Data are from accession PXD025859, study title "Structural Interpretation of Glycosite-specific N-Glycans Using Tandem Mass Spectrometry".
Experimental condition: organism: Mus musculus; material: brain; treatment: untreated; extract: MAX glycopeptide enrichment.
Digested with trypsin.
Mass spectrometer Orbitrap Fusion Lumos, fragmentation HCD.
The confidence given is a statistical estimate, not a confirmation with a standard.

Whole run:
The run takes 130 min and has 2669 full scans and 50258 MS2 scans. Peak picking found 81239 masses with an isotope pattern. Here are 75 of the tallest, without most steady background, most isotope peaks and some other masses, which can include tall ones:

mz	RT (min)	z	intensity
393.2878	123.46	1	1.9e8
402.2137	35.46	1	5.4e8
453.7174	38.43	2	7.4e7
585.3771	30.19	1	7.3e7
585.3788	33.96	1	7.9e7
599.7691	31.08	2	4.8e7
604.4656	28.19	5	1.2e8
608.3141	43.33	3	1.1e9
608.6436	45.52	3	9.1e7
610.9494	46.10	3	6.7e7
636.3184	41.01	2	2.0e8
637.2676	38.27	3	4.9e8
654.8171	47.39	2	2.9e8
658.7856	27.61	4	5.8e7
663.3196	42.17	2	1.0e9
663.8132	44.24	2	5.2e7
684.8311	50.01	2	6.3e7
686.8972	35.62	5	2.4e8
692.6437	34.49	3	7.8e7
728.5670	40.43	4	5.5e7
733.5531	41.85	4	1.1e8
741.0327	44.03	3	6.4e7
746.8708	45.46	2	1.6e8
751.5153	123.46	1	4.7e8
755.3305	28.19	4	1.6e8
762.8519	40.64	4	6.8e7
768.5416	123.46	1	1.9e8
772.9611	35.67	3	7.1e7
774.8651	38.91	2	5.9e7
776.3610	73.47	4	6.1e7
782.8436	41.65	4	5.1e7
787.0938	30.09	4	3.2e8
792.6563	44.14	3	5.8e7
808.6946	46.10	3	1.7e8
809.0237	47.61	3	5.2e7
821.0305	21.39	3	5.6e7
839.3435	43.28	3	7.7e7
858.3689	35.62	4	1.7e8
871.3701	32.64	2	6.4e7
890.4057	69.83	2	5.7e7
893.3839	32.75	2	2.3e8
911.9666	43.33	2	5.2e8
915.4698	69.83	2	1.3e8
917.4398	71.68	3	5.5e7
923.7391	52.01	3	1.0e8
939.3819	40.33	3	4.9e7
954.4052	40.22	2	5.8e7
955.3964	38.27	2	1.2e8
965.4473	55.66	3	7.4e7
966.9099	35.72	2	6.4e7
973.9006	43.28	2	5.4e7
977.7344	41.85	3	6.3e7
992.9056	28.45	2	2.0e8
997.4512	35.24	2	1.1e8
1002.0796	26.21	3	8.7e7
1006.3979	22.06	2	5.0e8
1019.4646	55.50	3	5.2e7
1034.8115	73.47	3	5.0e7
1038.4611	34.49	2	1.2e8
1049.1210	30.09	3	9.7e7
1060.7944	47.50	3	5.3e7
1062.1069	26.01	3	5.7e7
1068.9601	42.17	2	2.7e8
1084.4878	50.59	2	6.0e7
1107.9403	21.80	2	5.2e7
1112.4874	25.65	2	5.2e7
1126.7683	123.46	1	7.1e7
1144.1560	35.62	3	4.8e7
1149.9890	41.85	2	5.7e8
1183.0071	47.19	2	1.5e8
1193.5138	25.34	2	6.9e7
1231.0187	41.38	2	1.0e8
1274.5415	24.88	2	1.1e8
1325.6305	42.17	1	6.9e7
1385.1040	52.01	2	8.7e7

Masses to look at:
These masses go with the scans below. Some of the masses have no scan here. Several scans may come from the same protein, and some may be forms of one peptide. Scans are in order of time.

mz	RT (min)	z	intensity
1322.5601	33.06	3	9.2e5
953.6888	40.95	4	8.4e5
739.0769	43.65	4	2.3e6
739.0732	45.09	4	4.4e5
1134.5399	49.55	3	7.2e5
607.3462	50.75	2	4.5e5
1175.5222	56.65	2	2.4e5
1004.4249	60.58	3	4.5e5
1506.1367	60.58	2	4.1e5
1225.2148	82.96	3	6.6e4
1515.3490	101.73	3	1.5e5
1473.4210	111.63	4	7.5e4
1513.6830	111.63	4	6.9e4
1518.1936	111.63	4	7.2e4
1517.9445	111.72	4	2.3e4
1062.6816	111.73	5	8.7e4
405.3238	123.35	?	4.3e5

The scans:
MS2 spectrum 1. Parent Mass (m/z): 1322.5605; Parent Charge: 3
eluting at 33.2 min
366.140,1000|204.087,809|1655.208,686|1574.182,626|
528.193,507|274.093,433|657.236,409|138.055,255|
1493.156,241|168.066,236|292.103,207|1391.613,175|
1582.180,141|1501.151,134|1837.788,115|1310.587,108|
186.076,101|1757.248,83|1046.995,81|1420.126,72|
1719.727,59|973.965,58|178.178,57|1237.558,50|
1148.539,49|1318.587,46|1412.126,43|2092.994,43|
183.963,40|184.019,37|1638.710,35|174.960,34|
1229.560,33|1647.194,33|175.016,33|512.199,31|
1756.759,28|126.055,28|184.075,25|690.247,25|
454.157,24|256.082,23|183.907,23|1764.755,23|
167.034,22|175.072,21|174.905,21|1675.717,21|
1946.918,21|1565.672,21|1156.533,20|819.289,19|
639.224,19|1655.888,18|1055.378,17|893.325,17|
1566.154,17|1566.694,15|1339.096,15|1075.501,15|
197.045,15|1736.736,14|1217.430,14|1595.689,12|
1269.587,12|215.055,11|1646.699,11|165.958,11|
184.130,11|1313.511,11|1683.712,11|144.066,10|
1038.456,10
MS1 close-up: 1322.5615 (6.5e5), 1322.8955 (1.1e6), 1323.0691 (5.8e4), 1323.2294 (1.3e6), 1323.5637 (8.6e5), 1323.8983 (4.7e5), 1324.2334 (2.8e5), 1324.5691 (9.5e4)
Ranking: {"EEDLEDKNNFGAEPPHQN(+0.98)GEC(+57.02)YPNEKNSVNM(+15.99)DLD": "35%", "EEDLEDKN(+0.98)NFGAEPPHQNGEC(+57.02)YPNEKNSVNM(+15.99)DLD": "10%", "EEDLEDKNNFGAEPPHQNGEC(+57.02)YPNEKNSVNM(+15.99)DLD via the M+1 peak": "5%", "EEDLEDKNN(+0.98)FGAEPPHQNGEC(+57.02)YPNEKNSVNM(+15.99)DLD": "5%", "something unlisted": "45%"}
Either deamidation, or the instrument picked a heavier isotope.
From: Heat shock protein 105 kDa (HSPH1, Q92598, Homo sapiens), if the peptide is right
Assigned peaks for the leading candidate: y12 (1391.613); y29²⁺ (1675.717)

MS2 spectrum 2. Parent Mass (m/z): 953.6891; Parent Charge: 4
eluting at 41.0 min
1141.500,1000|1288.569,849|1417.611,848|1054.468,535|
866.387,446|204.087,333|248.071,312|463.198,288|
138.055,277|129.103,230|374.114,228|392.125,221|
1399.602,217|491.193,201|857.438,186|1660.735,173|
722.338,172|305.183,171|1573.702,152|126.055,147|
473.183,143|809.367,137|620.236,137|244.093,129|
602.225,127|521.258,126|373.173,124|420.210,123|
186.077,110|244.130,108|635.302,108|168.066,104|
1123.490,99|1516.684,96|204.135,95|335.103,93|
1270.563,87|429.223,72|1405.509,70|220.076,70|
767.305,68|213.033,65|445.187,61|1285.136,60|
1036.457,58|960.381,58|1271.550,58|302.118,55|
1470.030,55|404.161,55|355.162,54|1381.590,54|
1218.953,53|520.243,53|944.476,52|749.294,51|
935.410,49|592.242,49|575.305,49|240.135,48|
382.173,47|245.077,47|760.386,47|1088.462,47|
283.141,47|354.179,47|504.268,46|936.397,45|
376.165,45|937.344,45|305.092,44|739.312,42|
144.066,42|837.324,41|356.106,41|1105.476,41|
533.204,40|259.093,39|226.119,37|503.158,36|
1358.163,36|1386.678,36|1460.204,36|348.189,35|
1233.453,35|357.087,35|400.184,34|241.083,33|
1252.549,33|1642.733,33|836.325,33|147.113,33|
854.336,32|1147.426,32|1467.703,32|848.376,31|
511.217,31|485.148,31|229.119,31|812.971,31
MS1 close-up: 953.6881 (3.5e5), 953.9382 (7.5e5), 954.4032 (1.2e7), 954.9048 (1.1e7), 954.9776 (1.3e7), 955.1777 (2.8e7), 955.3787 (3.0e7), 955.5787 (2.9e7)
Ranking: {"(+42.01)-MNC(+57.02)STPGLPVHHQLPESTQTHEFSTSGSSNTDTGK": "90%"}
From: Non-selective voltage-gated ion channel VDAC2 (VDAC2, A0AAF6YY06, Bos taurus)
Assigned peaks: y1-H2O (129.103); y1 (147.113); y2 (204.135); int. C(+57.02)S-CO (220.076); int. C(+57.02)S (248.071); y3 (305.183); y4 (420.210); y5 (521.258); y6 (635.302); y7 (722.338); y8 (809.367); y9-H2O (848.376); y9 (866.387); y10-H2O (935.410); y10-NH3 (936.397); y11-H2O (1036.457); y11 (1054.468); y12-H2O (1123.490); y12 (1141.500); y13-H2O (1270.563); y13-NH3 (1271.550); y13 (1288.569); y14-H2O (1399.602); y14 (1417.611)

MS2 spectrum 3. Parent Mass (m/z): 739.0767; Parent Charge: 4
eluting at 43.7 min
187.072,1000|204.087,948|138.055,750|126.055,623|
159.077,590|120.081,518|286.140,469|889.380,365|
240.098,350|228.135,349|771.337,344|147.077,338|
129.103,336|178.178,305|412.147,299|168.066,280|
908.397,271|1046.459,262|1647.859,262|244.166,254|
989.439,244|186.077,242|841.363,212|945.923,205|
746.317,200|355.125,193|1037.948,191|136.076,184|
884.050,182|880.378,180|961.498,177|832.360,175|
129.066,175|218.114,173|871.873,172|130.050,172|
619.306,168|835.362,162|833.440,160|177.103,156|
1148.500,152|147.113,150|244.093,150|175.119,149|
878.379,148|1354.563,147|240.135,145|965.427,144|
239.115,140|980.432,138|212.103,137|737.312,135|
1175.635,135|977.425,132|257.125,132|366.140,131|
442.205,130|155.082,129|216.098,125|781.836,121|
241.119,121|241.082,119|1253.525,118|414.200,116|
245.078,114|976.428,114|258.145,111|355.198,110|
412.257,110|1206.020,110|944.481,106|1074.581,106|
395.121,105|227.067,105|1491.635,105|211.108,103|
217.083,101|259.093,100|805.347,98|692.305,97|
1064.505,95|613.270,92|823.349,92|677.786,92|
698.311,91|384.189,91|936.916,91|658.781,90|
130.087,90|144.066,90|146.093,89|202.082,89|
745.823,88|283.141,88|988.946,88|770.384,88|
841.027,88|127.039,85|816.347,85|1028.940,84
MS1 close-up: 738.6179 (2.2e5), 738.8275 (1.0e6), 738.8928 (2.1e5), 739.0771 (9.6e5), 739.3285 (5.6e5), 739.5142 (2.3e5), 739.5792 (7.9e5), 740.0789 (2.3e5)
Ranking: {"DAVQQDGFNSLNTAHTTEN(+0.98)HGTGNHSAQ via the M+1 peak": "85%", "DAVQQ(+0.98)DGFNSLNTAHTTEN(+0.98)HGTGNHSAQ": "5%"}
Either deamidation, or the instrument picked a heavier isotope.
From: Isoform 1 of Serine/threonine-protein phosphatase 2B catalytic subunit beta isoform (Ppp3cb, P48453-2) (or a close relative)
Assigned peaks for the leading candidate: imm(F) (120.081); y1-H2O (129.066); y1-NH3 (130.050); y1 (147.077); a2 (159.077); b2 (187.072); int. GTG (216.098); y2 (218.114); a3 (258.145); b3 (286.140); b4 (414.200); y4 (442.205); y6 (613.270); y13²⁺ (677.786); y26⁴⁺ (692.305); y14-H2O²⁺ (737.312); y14²⁺ (746.317); y8 (771.337); y15²⁺ (781.836); y16-H2O²⁺ (823.349); y16²⁺ (832.360); y17-H2O²⁺ (880.378); y17²⁺ (889.380); y9 (908.397); y18-H2O²⁺ (936.916); y18²⁺ (945.923); b18²⁺ (965.427); y19-H2O²⁺ (980.432); y19²⁺ (989.439); y20-NH3²⁺ (1037.948); y20²⁺ (1046.459); y22²⁺ (1148.500); y23²⁺ (1206.020); y12 (1253.525); y13 (1354.563); y14 (1491.635)

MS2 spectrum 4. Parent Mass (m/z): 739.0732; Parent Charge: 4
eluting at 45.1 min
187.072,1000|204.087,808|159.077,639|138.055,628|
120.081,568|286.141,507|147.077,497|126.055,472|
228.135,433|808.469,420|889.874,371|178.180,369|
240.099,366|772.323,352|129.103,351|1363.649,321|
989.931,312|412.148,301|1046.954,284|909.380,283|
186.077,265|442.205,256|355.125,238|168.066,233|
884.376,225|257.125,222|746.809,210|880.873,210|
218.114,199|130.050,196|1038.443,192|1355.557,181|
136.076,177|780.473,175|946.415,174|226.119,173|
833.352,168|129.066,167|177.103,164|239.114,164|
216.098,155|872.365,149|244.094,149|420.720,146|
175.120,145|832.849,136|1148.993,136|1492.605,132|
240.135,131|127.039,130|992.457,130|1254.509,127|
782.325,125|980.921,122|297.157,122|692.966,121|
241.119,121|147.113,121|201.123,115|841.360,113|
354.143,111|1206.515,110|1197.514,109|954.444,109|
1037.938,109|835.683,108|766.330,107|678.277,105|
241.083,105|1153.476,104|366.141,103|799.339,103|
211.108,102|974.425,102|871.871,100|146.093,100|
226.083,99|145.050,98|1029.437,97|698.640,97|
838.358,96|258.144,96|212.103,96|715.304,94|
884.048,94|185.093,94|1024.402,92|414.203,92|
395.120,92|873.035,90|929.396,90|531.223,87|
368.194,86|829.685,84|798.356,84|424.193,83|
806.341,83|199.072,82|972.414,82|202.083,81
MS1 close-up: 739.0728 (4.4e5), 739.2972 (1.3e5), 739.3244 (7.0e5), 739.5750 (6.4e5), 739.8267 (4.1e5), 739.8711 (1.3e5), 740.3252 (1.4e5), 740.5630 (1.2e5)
Ranking: {"DAVQQDGFNSLNTAHTTEN(+0.98)HGTGN(+0.98)HSAQ": "95%"}
From: Isoform 1 of Serine/threonine-protein phosphatase 2B catalytic subunit beta isoform (Ppp3cb, P48453-2) (or a close relative)
Assigned peaks: imm(F) (120.081); y1-H2O (129.066); y1-NH3 (130.050); y1 (147.077); a2 (159.077); b2 (187.072); int. SL (201.123); int. NS (202.083); int. NT (216.098); y2 (218.114); int. VQ (228.135); int. HT (239.114); int. QD (244.094); int. QQ (257.125); a3 (258.144); b3 (286.141); b4 (414.203); y4-H2O (424.193); y4 (442.205); y13²⁺ (678.277); y7 (715.304); y14²⁺ (746.809); y22³⁺ (766.330); y8 (772.323); y15²⁺ (782.325); y16²⁺ (832.849); y16²⁺ 13C (833.352); y17-H2O²⁺ (880.873); y17²⁺ (889.874); y9 (909.380); y18²⁺ (946.415); y19-H2O²⁺ (980.921); y19²⁺ (989.931); y10 (1024.402); y20-H2O²⁺ (1037.938); y20-NH3²⁺ (1038.443); y20²⁺ (1046.954); y22²⁺ (1148.993); y23-H2O²⁺ (1197.514); y23²⁺ (1206.515); y12 (1254.509); y13 (1355.557); y14 (1492.605)

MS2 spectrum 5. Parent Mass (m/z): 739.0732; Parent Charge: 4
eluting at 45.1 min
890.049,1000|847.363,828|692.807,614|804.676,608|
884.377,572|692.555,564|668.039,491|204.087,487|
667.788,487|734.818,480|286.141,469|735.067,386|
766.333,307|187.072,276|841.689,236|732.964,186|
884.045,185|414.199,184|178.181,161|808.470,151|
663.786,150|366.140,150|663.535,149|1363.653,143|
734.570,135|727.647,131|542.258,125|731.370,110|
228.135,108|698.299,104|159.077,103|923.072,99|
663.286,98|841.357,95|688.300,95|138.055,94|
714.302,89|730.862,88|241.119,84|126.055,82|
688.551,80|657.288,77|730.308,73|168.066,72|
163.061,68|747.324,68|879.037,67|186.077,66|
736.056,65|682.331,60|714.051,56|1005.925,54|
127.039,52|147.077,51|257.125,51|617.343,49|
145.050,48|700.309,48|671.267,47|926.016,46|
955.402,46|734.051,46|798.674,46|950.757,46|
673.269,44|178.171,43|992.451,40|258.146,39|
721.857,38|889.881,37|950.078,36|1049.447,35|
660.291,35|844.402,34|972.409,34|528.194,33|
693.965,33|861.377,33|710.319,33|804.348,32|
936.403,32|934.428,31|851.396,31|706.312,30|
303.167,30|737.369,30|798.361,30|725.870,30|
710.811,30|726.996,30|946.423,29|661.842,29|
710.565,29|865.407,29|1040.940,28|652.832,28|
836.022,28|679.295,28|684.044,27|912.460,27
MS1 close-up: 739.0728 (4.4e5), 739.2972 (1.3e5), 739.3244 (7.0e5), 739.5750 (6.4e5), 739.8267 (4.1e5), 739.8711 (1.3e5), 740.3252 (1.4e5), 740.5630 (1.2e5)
Ranking: {"DAVQQDGFNSLN(+0.98)TAHTTENHGTGN(+0.98)HSAQ": "15%", "DAVQQDGFNSLN(+0.98)TAHTTEN(+0.98)HGTGNHSAQ": "15%", "DAVQQDGFNSLNTAHTTEN(+0.98)HGTGN(+0.98)HSAQ": "15%", "DAVQQDGFNSLN(+0.98)TAHTTENHGTGNHSAQ(+0.98)": "10%", "something unlisted": "45%"}
The site of the modification is ambiguous.
From: Isoform 1 of Serine/threonine-protein phosphatase 2B catalytic subunit beta isoform (Ppp3cb, P48453-2) (or a close relative), if the peptide is right
Assigned peaks for the leading candidate: y1 (147.077); a2 (159.077); b2 (187.072); a3 (258.146); b3 (286.141); b4 (414.199); b5 (542.258); b6 (657.288); y19³⁺ (660.291); y25⁴⁺ (667.788); y25⁴⁺ 13C (668.039); y26⁴⁺ (692.555); y26⁴⁺ 13C (692.807); y20³⁺ (698.299); y27⁴⁺ (710.319); y27⁴⁺ 13C (710.565); y27⁴⁺ 13C2 (710.811); b7 (714.302); p-H2O⁴⁺ (734.570); p-NH3⁴⁺ (734.818); p-NH3⁴⁺ 13C (735.067); y21³⁺ (747.324); y22³⁺ (766.333); y23³⁺ (804.676); y24³⁺ (847.363); b8 (861.377); y17²⁺ (889.881); y25³⁺ (890.049); y26³⁺ (923.072); b27³⁺ (936.403); y18²⁺ (946.423)

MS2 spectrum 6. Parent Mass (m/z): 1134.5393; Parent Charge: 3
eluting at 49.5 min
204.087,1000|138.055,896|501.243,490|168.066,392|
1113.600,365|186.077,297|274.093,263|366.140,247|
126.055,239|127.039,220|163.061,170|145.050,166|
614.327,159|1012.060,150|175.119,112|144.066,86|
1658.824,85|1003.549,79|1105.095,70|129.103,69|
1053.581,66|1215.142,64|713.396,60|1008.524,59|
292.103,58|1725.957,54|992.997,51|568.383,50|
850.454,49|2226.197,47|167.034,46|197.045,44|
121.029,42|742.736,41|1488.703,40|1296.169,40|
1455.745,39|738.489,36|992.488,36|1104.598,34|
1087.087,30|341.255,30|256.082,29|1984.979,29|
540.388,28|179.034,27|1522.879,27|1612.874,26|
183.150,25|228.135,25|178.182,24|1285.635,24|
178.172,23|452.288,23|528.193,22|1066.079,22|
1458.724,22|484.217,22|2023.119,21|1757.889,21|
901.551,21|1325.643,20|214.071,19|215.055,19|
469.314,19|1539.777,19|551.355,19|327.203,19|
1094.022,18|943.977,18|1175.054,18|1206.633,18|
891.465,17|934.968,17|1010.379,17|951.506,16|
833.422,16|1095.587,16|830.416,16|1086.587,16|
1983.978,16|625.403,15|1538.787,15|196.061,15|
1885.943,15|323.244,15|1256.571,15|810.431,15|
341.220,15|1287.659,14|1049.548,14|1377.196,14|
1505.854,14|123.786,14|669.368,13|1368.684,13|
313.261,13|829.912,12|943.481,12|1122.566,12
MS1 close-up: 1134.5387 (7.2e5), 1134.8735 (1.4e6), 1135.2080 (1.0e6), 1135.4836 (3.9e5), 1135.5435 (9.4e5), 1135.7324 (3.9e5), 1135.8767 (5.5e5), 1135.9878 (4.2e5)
Ranking: {"KLVQVGIYNGTHVIPNDR plus an N-glycan near 1378 Da; its composition is open": "90%"}
From: Glutamate receptor ionotropic, NMDA 1 (Grin1, P35438)
Assigned peaks: oxonium HexNAc fragment (138.055); oxonium HexNAc fragment (144.066); oxonium HexNAc-2H2O (168.066); y1 (175.119); oxonium HexNAc-H2O (186.077); oxonium HexNAc (204.087); int. VQ (228.135); a3 (313.261); b3-H2O (323.244); int. VQV (327.203); int. LVQ (341.220); b3 (341.255); oxonium HexHexNAc (366.140); b4-NH3 (452.288); b4 (469.314); y4-NH3 (484.217); y4 (501.243); oxonium Hex2HexNAc (528.193); a5 (540.388); b5-NH3 (551.355); b5 (568.383); y5 (614.327); b6 (625.403); y6 (713.396); b7 (738.489); Y1³⁺ (742.736); Y2³⁺ (810.431); y7-NH3 (833.422); y7 (850.454); y16²⁺ (891.465); b8 (901.551); y8 (951.506); y9 (1008.524); Y0²⁺ (1012.060); Y1²⁺ (1113.600); y10 (1122.566); Y2²⁺ (1215.142); y11 (1285.635); Y3²⁺ (1296.169); Y4²⁺ (1377.196); y13 (1455.745); b14-NH3 (1505.854); b14 (1522.879); Y0 (2023.119); Y1 (2226.197)

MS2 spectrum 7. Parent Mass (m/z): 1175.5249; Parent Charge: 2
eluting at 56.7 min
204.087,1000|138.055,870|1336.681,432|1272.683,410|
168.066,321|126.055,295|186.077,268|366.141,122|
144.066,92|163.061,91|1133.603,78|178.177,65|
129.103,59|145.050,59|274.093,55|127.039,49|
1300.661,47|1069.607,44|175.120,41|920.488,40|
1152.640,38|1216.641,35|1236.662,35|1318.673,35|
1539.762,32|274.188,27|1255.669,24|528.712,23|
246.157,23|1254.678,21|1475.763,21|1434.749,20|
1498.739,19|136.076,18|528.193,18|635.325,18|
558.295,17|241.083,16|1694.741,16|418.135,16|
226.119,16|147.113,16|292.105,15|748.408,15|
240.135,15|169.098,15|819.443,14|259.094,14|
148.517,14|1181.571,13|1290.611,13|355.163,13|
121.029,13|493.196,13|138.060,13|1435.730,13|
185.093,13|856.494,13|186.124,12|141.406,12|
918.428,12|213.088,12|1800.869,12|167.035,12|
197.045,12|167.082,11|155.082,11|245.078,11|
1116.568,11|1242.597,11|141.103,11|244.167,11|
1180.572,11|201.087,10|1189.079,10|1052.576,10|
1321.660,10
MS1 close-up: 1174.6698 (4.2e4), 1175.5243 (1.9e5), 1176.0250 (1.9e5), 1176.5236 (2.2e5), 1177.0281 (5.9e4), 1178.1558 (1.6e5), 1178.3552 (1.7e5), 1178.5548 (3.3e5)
Ranking: {"NVTALLM(+15.99)EAR plus an N-glycan near 1216 Da; its composition is open": "90%"}
From: Glutamate receptor ionotropic, NMDA 1 (Grin1, P35438)
Assigned peaks: oxonium HexNAc fragment (138.055); oxonium HexNAc fragment (144.066); oxonium HexNAc-2H2O (168.066); y1 (175.120); oxonium HexNAc-H2O (186.077); a2 (186.124); int. EA (201.087); oxonium HexNAc (204.087); y2 (246.157); oxonium HexHexNAc (366.141); oxonium Hex2HexNAc (528.193); y5 (635.325); y6 (748.408); y7 (819.443); y8-CH4SO (856.494); y8 (920.488); Y0 (1133.603); Y1 (1336.681); Y2 (1539.762)

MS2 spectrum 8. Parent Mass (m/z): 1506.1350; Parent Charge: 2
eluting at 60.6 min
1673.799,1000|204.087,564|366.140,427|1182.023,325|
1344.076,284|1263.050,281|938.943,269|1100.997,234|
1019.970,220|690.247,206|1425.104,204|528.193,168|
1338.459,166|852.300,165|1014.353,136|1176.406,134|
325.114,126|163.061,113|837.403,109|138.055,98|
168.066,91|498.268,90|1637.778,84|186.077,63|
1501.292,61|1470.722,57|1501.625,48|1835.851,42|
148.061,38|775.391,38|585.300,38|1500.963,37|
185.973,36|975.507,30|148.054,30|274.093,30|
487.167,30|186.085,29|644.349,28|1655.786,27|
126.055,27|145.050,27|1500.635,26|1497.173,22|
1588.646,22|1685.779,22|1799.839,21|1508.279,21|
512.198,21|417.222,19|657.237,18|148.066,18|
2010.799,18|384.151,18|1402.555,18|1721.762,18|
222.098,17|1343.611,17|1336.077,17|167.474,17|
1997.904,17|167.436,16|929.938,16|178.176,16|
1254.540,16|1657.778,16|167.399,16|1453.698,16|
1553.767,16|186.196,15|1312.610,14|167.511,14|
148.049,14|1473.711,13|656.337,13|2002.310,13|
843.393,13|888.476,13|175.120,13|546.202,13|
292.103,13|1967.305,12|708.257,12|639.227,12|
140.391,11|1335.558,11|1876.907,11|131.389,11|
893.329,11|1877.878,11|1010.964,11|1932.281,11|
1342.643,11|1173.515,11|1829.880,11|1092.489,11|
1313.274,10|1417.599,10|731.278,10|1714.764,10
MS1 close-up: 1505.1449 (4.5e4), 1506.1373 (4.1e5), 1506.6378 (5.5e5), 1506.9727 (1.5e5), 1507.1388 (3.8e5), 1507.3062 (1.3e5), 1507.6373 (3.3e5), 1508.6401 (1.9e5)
Ranking: {"FANYSIMNLQNR plus an N-glycan near 1541 Da; its composition is open": "90%"}
From: Glutamate receptor ionotropic, NMDA 1 (Grin1, P35438)
Assigned peaks: oxonium HexNAc fragment (138.055); oxonium HexNAc-2H2O (168.066); y1 (175.120); oxonium HexNAc-H2O (186.077); oxonium HexNAc (204.087); oxonium HexHexNAc (366.140); y3 (417.222); oxonium Hex2HexNAc (528.193); y5 (644.349); y6 (775.391); Y1²⁺ (837.403); y7 (888.476); Y2²⁺ (938.943); y8 (975.507); Y3²⁺ (1019.970); Y4²⁺ (1100.997); Y5²⁺ (1182.023); Y0 (1470.722); Y1 (1673.799)

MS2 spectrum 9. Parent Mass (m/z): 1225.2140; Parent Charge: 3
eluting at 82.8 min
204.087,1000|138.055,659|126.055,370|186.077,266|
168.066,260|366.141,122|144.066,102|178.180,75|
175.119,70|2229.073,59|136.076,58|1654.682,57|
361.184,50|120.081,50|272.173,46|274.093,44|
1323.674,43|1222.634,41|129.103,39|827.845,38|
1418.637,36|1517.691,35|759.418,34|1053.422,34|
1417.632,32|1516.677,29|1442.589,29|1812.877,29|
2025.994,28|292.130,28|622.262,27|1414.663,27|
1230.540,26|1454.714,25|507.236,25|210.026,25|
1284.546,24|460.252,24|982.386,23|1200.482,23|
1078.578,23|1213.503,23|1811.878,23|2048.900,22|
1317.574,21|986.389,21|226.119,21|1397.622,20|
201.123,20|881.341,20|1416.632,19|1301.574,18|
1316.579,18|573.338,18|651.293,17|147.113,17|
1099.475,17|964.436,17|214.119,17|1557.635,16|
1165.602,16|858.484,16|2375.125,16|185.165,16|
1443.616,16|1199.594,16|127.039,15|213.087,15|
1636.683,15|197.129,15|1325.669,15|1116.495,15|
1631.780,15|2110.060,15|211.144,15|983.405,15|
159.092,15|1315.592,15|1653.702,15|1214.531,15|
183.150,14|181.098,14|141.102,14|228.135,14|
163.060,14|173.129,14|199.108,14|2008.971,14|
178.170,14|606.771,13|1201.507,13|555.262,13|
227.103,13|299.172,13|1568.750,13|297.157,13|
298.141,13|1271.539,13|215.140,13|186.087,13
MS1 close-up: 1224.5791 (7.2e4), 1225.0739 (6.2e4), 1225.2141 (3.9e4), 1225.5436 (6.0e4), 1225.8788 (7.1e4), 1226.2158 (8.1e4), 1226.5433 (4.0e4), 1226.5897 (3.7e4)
Ranking: {"AAAMLN(+1647.61)MTGSGYVWLVGER": "90%"}
From: Glutamate receptor ionotropic, NMDA 1 (Grin1, P35438)
Assigned peaks: imm(Y) (136.076); oxonium HexNAc fragment (138.055); oxonium HexNAc fragment (144.066); imm(W) (159.092); oxonium HexNAc-2H2O (168.066); y1 (175.119); y3²⁺ (181.098); oxonium HexNAc-H2O (186.077); oxonium HexNAc (204.087); b3 (214.119); int. LN (228.135); y3 (361.184); oxonium HexHexNAc (366.141); y4 (460.252); b6-NH3 (555.262); y5 (573.338); y6 (759.418); y7 (858.484); y9 (1078.578); y10 (1165.602); y11 (1222.634); y12 (1323.674); y13 (1454.714); y14 (1568.750); y16 (1812.877); Y0 (2025.994); Y1 (2229.073); Y1+Fuc (2375.125)

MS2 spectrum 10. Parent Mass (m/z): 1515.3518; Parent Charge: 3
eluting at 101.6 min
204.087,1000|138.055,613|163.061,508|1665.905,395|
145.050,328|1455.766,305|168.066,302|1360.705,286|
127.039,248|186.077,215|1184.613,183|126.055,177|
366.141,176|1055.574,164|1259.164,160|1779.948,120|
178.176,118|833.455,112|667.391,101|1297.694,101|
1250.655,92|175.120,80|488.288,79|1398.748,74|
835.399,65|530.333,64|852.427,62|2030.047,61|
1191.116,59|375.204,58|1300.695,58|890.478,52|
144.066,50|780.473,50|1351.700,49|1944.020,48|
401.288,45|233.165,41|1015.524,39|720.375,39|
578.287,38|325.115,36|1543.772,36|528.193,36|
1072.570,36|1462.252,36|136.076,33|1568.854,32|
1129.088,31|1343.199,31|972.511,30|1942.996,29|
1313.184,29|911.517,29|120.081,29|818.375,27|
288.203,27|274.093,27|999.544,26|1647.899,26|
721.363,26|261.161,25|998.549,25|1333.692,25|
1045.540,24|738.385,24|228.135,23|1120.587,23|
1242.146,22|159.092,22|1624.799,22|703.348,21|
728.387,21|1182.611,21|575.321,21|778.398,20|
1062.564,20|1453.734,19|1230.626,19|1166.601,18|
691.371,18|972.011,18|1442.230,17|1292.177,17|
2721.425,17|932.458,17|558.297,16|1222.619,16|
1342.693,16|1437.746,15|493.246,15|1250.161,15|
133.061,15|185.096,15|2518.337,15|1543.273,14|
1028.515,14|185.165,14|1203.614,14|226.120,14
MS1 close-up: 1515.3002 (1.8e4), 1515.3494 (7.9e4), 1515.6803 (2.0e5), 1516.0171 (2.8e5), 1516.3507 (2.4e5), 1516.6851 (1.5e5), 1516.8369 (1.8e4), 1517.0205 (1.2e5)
Ranking: {"FLNLSYNPIGTIEGSMLHELLR, glycosylated (about 2027 Da of glycan, composition uncertain)": "90%"}
From: Leucine-rich repeat and immunoglobulin-like domain-containing nogo receptor-interacting protein 1 (Lingo1, Q9D1T0)
Assigned peaks: imm(F) (120.081); imm(Y) (136.076); oxonium HexNAc fragment (138.055); oxonium HexNAc fragment (144.066); oxonium HexNAc-2H2O (168.066); y1 (175.120); oxonium HexNAc-H2O (186.077); oxonium HexNAc (204.087); int. LN (228.135); a2 (233.165); b2 (261.161); y2 (288.203); oxonium HexHexNAc (366.141); b3 (375.204); y3 (401.288); b4 (488.288); oxonium Hex2HexNAc (528.193); y4 (530.333); b5-NH3 (558.297); b5 (575.321); y5 (667.391); b6-H2O (720.375); b6-NH3 (721.363); y13²⁺ (728.387); b6 (738.385); y6 (780.473); y15²⁺ (833.455); b7-NH3 (835.399); b7 (852.427); y16²⁺ (890.478); y7 (911.517); b8-NH3 (932.458); y17²⁺ (972.011); y17²⁺ 13C (972.511); y8 (998.549); y8 13C (999.544); y18²⁺ (1015.524); b9-NH3 (1045.540); y9 (1055.574); b9 (1062.564); y20²⁺ (1129.088); y10-H2O (1166.601); y10 (1184.613); b11-NH3 (1203.614); Y0²⁺ (1259.164); y11 (1297.694); Y1²⁺ (1360.705); y12 (1398.748); y13-H2O (1437.746); y13 (1455.766); Y2²⁺ (1462.252); Y3²⁺ (1543.273); Y3²⁺ 13C (1543.772); y14 (1568.854); y15-H2O (1647.899); y15 (1665.905); y16 (1779.948); y17 (1942.996); y18 (2030.047)

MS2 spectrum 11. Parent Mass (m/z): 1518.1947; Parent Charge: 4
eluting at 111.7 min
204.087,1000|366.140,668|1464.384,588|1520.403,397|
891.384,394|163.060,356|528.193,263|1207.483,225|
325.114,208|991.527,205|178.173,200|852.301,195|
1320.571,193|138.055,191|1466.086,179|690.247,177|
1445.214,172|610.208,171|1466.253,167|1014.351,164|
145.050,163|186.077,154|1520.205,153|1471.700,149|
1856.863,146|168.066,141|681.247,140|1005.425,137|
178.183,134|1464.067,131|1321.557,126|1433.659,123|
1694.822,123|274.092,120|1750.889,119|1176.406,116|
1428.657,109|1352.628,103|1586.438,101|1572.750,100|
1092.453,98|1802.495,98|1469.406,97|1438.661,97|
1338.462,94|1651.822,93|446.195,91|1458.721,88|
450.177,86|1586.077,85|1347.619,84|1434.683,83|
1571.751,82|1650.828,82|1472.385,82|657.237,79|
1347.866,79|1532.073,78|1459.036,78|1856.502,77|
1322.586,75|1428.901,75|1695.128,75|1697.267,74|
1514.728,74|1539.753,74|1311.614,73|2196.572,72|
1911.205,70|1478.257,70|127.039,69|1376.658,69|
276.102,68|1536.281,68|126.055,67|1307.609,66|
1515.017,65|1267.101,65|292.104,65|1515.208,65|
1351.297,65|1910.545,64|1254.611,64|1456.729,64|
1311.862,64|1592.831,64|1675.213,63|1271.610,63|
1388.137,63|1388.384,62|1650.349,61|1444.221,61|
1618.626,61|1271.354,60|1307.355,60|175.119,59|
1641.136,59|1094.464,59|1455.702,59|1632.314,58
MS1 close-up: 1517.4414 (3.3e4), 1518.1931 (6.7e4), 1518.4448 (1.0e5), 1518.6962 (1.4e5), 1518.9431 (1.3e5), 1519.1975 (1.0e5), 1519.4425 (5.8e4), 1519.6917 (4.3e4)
Ranking: unknown

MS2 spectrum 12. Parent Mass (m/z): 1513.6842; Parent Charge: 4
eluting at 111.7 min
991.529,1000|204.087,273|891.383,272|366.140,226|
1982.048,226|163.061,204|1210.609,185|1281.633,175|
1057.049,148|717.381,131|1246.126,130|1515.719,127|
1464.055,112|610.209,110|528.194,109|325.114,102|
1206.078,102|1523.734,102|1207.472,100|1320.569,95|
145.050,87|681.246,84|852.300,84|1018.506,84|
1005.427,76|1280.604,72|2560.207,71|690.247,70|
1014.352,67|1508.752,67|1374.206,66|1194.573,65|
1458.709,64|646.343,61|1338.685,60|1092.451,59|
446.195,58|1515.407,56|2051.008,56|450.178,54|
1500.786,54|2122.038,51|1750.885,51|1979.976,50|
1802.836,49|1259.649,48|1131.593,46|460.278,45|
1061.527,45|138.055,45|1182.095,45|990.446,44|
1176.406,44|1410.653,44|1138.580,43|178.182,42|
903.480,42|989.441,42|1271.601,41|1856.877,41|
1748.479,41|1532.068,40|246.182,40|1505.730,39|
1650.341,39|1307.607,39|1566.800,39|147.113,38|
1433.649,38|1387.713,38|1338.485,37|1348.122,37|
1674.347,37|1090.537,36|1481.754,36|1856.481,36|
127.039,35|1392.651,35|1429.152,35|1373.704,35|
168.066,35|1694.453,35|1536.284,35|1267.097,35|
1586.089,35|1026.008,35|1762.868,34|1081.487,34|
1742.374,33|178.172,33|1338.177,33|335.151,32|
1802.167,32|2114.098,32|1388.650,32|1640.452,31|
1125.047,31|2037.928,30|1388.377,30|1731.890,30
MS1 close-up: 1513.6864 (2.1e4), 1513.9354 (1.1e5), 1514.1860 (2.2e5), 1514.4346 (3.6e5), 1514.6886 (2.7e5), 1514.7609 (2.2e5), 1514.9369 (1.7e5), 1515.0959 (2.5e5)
Ranking: no confident match

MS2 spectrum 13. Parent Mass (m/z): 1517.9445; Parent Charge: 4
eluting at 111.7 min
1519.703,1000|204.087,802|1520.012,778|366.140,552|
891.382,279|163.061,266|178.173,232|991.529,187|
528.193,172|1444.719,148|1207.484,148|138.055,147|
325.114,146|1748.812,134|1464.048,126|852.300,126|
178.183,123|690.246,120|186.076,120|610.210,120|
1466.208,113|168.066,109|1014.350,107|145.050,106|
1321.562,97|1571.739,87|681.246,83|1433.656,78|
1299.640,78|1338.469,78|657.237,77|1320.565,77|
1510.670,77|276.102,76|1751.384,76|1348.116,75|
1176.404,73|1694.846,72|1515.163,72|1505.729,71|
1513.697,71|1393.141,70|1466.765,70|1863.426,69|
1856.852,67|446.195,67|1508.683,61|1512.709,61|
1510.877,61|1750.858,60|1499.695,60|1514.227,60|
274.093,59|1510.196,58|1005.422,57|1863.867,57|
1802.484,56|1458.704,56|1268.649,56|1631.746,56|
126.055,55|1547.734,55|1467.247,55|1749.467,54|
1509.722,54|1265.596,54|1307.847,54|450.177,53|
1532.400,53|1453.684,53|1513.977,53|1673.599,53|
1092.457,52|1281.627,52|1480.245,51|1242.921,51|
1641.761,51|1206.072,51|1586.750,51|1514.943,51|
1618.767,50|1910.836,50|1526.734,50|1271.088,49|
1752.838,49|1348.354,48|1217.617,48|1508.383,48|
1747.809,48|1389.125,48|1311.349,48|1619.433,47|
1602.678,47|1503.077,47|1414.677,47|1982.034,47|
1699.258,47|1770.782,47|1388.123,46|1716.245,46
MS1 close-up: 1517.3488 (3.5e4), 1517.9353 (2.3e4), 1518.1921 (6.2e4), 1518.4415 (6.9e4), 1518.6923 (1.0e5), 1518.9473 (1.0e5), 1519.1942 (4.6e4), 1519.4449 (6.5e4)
Ranking: unidentified

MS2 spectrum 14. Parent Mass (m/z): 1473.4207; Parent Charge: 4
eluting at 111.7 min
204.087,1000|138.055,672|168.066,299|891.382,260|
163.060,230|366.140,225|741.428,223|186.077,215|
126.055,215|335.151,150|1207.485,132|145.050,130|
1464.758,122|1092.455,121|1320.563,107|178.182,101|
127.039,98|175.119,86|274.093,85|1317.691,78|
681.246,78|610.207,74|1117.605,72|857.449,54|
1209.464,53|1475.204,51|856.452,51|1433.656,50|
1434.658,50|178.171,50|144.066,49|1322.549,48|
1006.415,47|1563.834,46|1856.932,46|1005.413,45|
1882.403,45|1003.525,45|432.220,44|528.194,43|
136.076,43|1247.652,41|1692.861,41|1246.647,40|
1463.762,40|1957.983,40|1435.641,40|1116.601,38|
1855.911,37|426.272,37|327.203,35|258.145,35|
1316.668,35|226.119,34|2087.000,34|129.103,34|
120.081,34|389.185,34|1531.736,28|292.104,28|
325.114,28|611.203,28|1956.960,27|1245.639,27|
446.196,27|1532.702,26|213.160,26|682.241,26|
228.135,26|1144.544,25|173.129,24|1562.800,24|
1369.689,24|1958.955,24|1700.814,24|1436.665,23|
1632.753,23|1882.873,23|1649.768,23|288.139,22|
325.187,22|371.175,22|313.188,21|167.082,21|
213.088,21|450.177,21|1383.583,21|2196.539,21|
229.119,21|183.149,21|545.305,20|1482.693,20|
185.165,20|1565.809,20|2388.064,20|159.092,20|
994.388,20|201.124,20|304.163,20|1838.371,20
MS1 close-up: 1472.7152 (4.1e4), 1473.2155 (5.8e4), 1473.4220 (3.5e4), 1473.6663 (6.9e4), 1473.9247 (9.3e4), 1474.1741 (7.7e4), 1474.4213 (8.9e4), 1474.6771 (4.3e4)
Ranking: no reliable match

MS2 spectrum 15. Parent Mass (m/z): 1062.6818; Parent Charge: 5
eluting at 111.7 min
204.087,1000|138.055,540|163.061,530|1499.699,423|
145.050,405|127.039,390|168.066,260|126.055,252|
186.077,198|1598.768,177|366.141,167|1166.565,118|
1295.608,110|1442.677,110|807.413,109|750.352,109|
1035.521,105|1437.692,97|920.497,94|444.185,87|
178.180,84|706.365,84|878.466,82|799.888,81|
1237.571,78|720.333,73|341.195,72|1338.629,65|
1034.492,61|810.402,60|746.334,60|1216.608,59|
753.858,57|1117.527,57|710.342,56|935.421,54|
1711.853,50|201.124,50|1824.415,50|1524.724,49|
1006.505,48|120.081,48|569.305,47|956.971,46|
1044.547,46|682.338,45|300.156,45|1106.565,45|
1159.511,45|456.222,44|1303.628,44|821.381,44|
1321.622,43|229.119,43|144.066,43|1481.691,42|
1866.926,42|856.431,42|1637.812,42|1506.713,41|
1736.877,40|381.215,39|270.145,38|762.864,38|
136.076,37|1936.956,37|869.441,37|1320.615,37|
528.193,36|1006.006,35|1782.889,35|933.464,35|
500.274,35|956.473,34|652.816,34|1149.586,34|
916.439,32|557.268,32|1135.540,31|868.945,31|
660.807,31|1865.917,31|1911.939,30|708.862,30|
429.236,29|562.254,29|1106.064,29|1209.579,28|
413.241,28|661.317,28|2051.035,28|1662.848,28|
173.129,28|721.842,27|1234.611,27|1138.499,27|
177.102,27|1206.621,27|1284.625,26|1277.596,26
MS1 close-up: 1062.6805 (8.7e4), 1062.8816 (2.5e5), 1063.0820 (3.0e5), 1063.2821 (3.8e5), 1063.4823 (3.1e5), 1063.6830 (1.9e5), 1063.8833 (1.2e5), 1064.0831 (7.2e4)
Ranking: not identified

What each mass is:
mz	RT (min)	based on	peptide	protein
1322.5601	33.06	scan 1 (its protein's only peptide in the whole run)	EEDLEDKNNFGAEPPHQN(+0.98)GEC(+57.02)YPNEKNSVNM(+15.99)DLD (only a guess)	HSPH1, if the peptide is right (rests on one peptide)
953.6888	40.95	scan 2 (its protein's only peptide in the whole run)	(+42.01)-MNC(+57.02)STPGLPVHHQLPESTQTHEFSTSGSSNTDTGK	VDAC2 (rests on one peptide)
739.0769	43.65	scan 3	DAVQQDGFNSLNTAHTTEN(+0.98)HGTGNHSAQ via the M+1 peak	Ppp3cb (or a close relative)
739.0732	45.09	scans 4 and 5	DAVQQDGFNSLNTAHTTEN(+0.98)HGTGN(+0.98)HSAQ	Ppp3cb (or a close relative)
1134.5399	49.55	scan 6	KLVQVGIYNGTHVIPNDR with an N-glycan of about 1378 Da, composition not settled	Grin1
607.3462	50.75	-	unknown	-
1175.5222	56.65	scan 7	NVTALLM(+15.99)EAR plus an N-glycan near 1216 Da; its composition is open	Grin1
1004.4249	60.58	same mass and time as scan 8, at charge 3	FANYSIMNLQNR, glycosylated (about 1541 Da of glycan, composition uncertain)	Grin1
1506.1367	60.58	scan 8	FANYSIMNLQNR with an N-glycan of about 1541 Da, composition not settled	Grin1
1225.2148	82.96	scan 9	AAAMLN(+1647.61)MTGSGYVWLVGER	Grin1
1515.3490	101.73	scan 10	FLNLSYNPIGTIEGSMLHELLR plus an N-glycan near 2027 Da; its composition is open	Lingo1
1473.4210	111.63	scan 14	unknown	-
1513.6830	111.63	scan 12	unknown	-
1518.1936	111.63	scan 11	unknown	-
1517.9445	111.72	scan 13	unknown	-
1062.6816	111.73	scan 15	unknown	-
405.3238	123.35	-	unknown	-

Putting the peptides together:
- Scans 6, 7, 8 and 9: 4 peptides of Glutamate receptor ionotropic, NMDA 1 (Grin1, P35438). These scans cover residues 203-212, 234-252 and 348-377 of its 938 residues.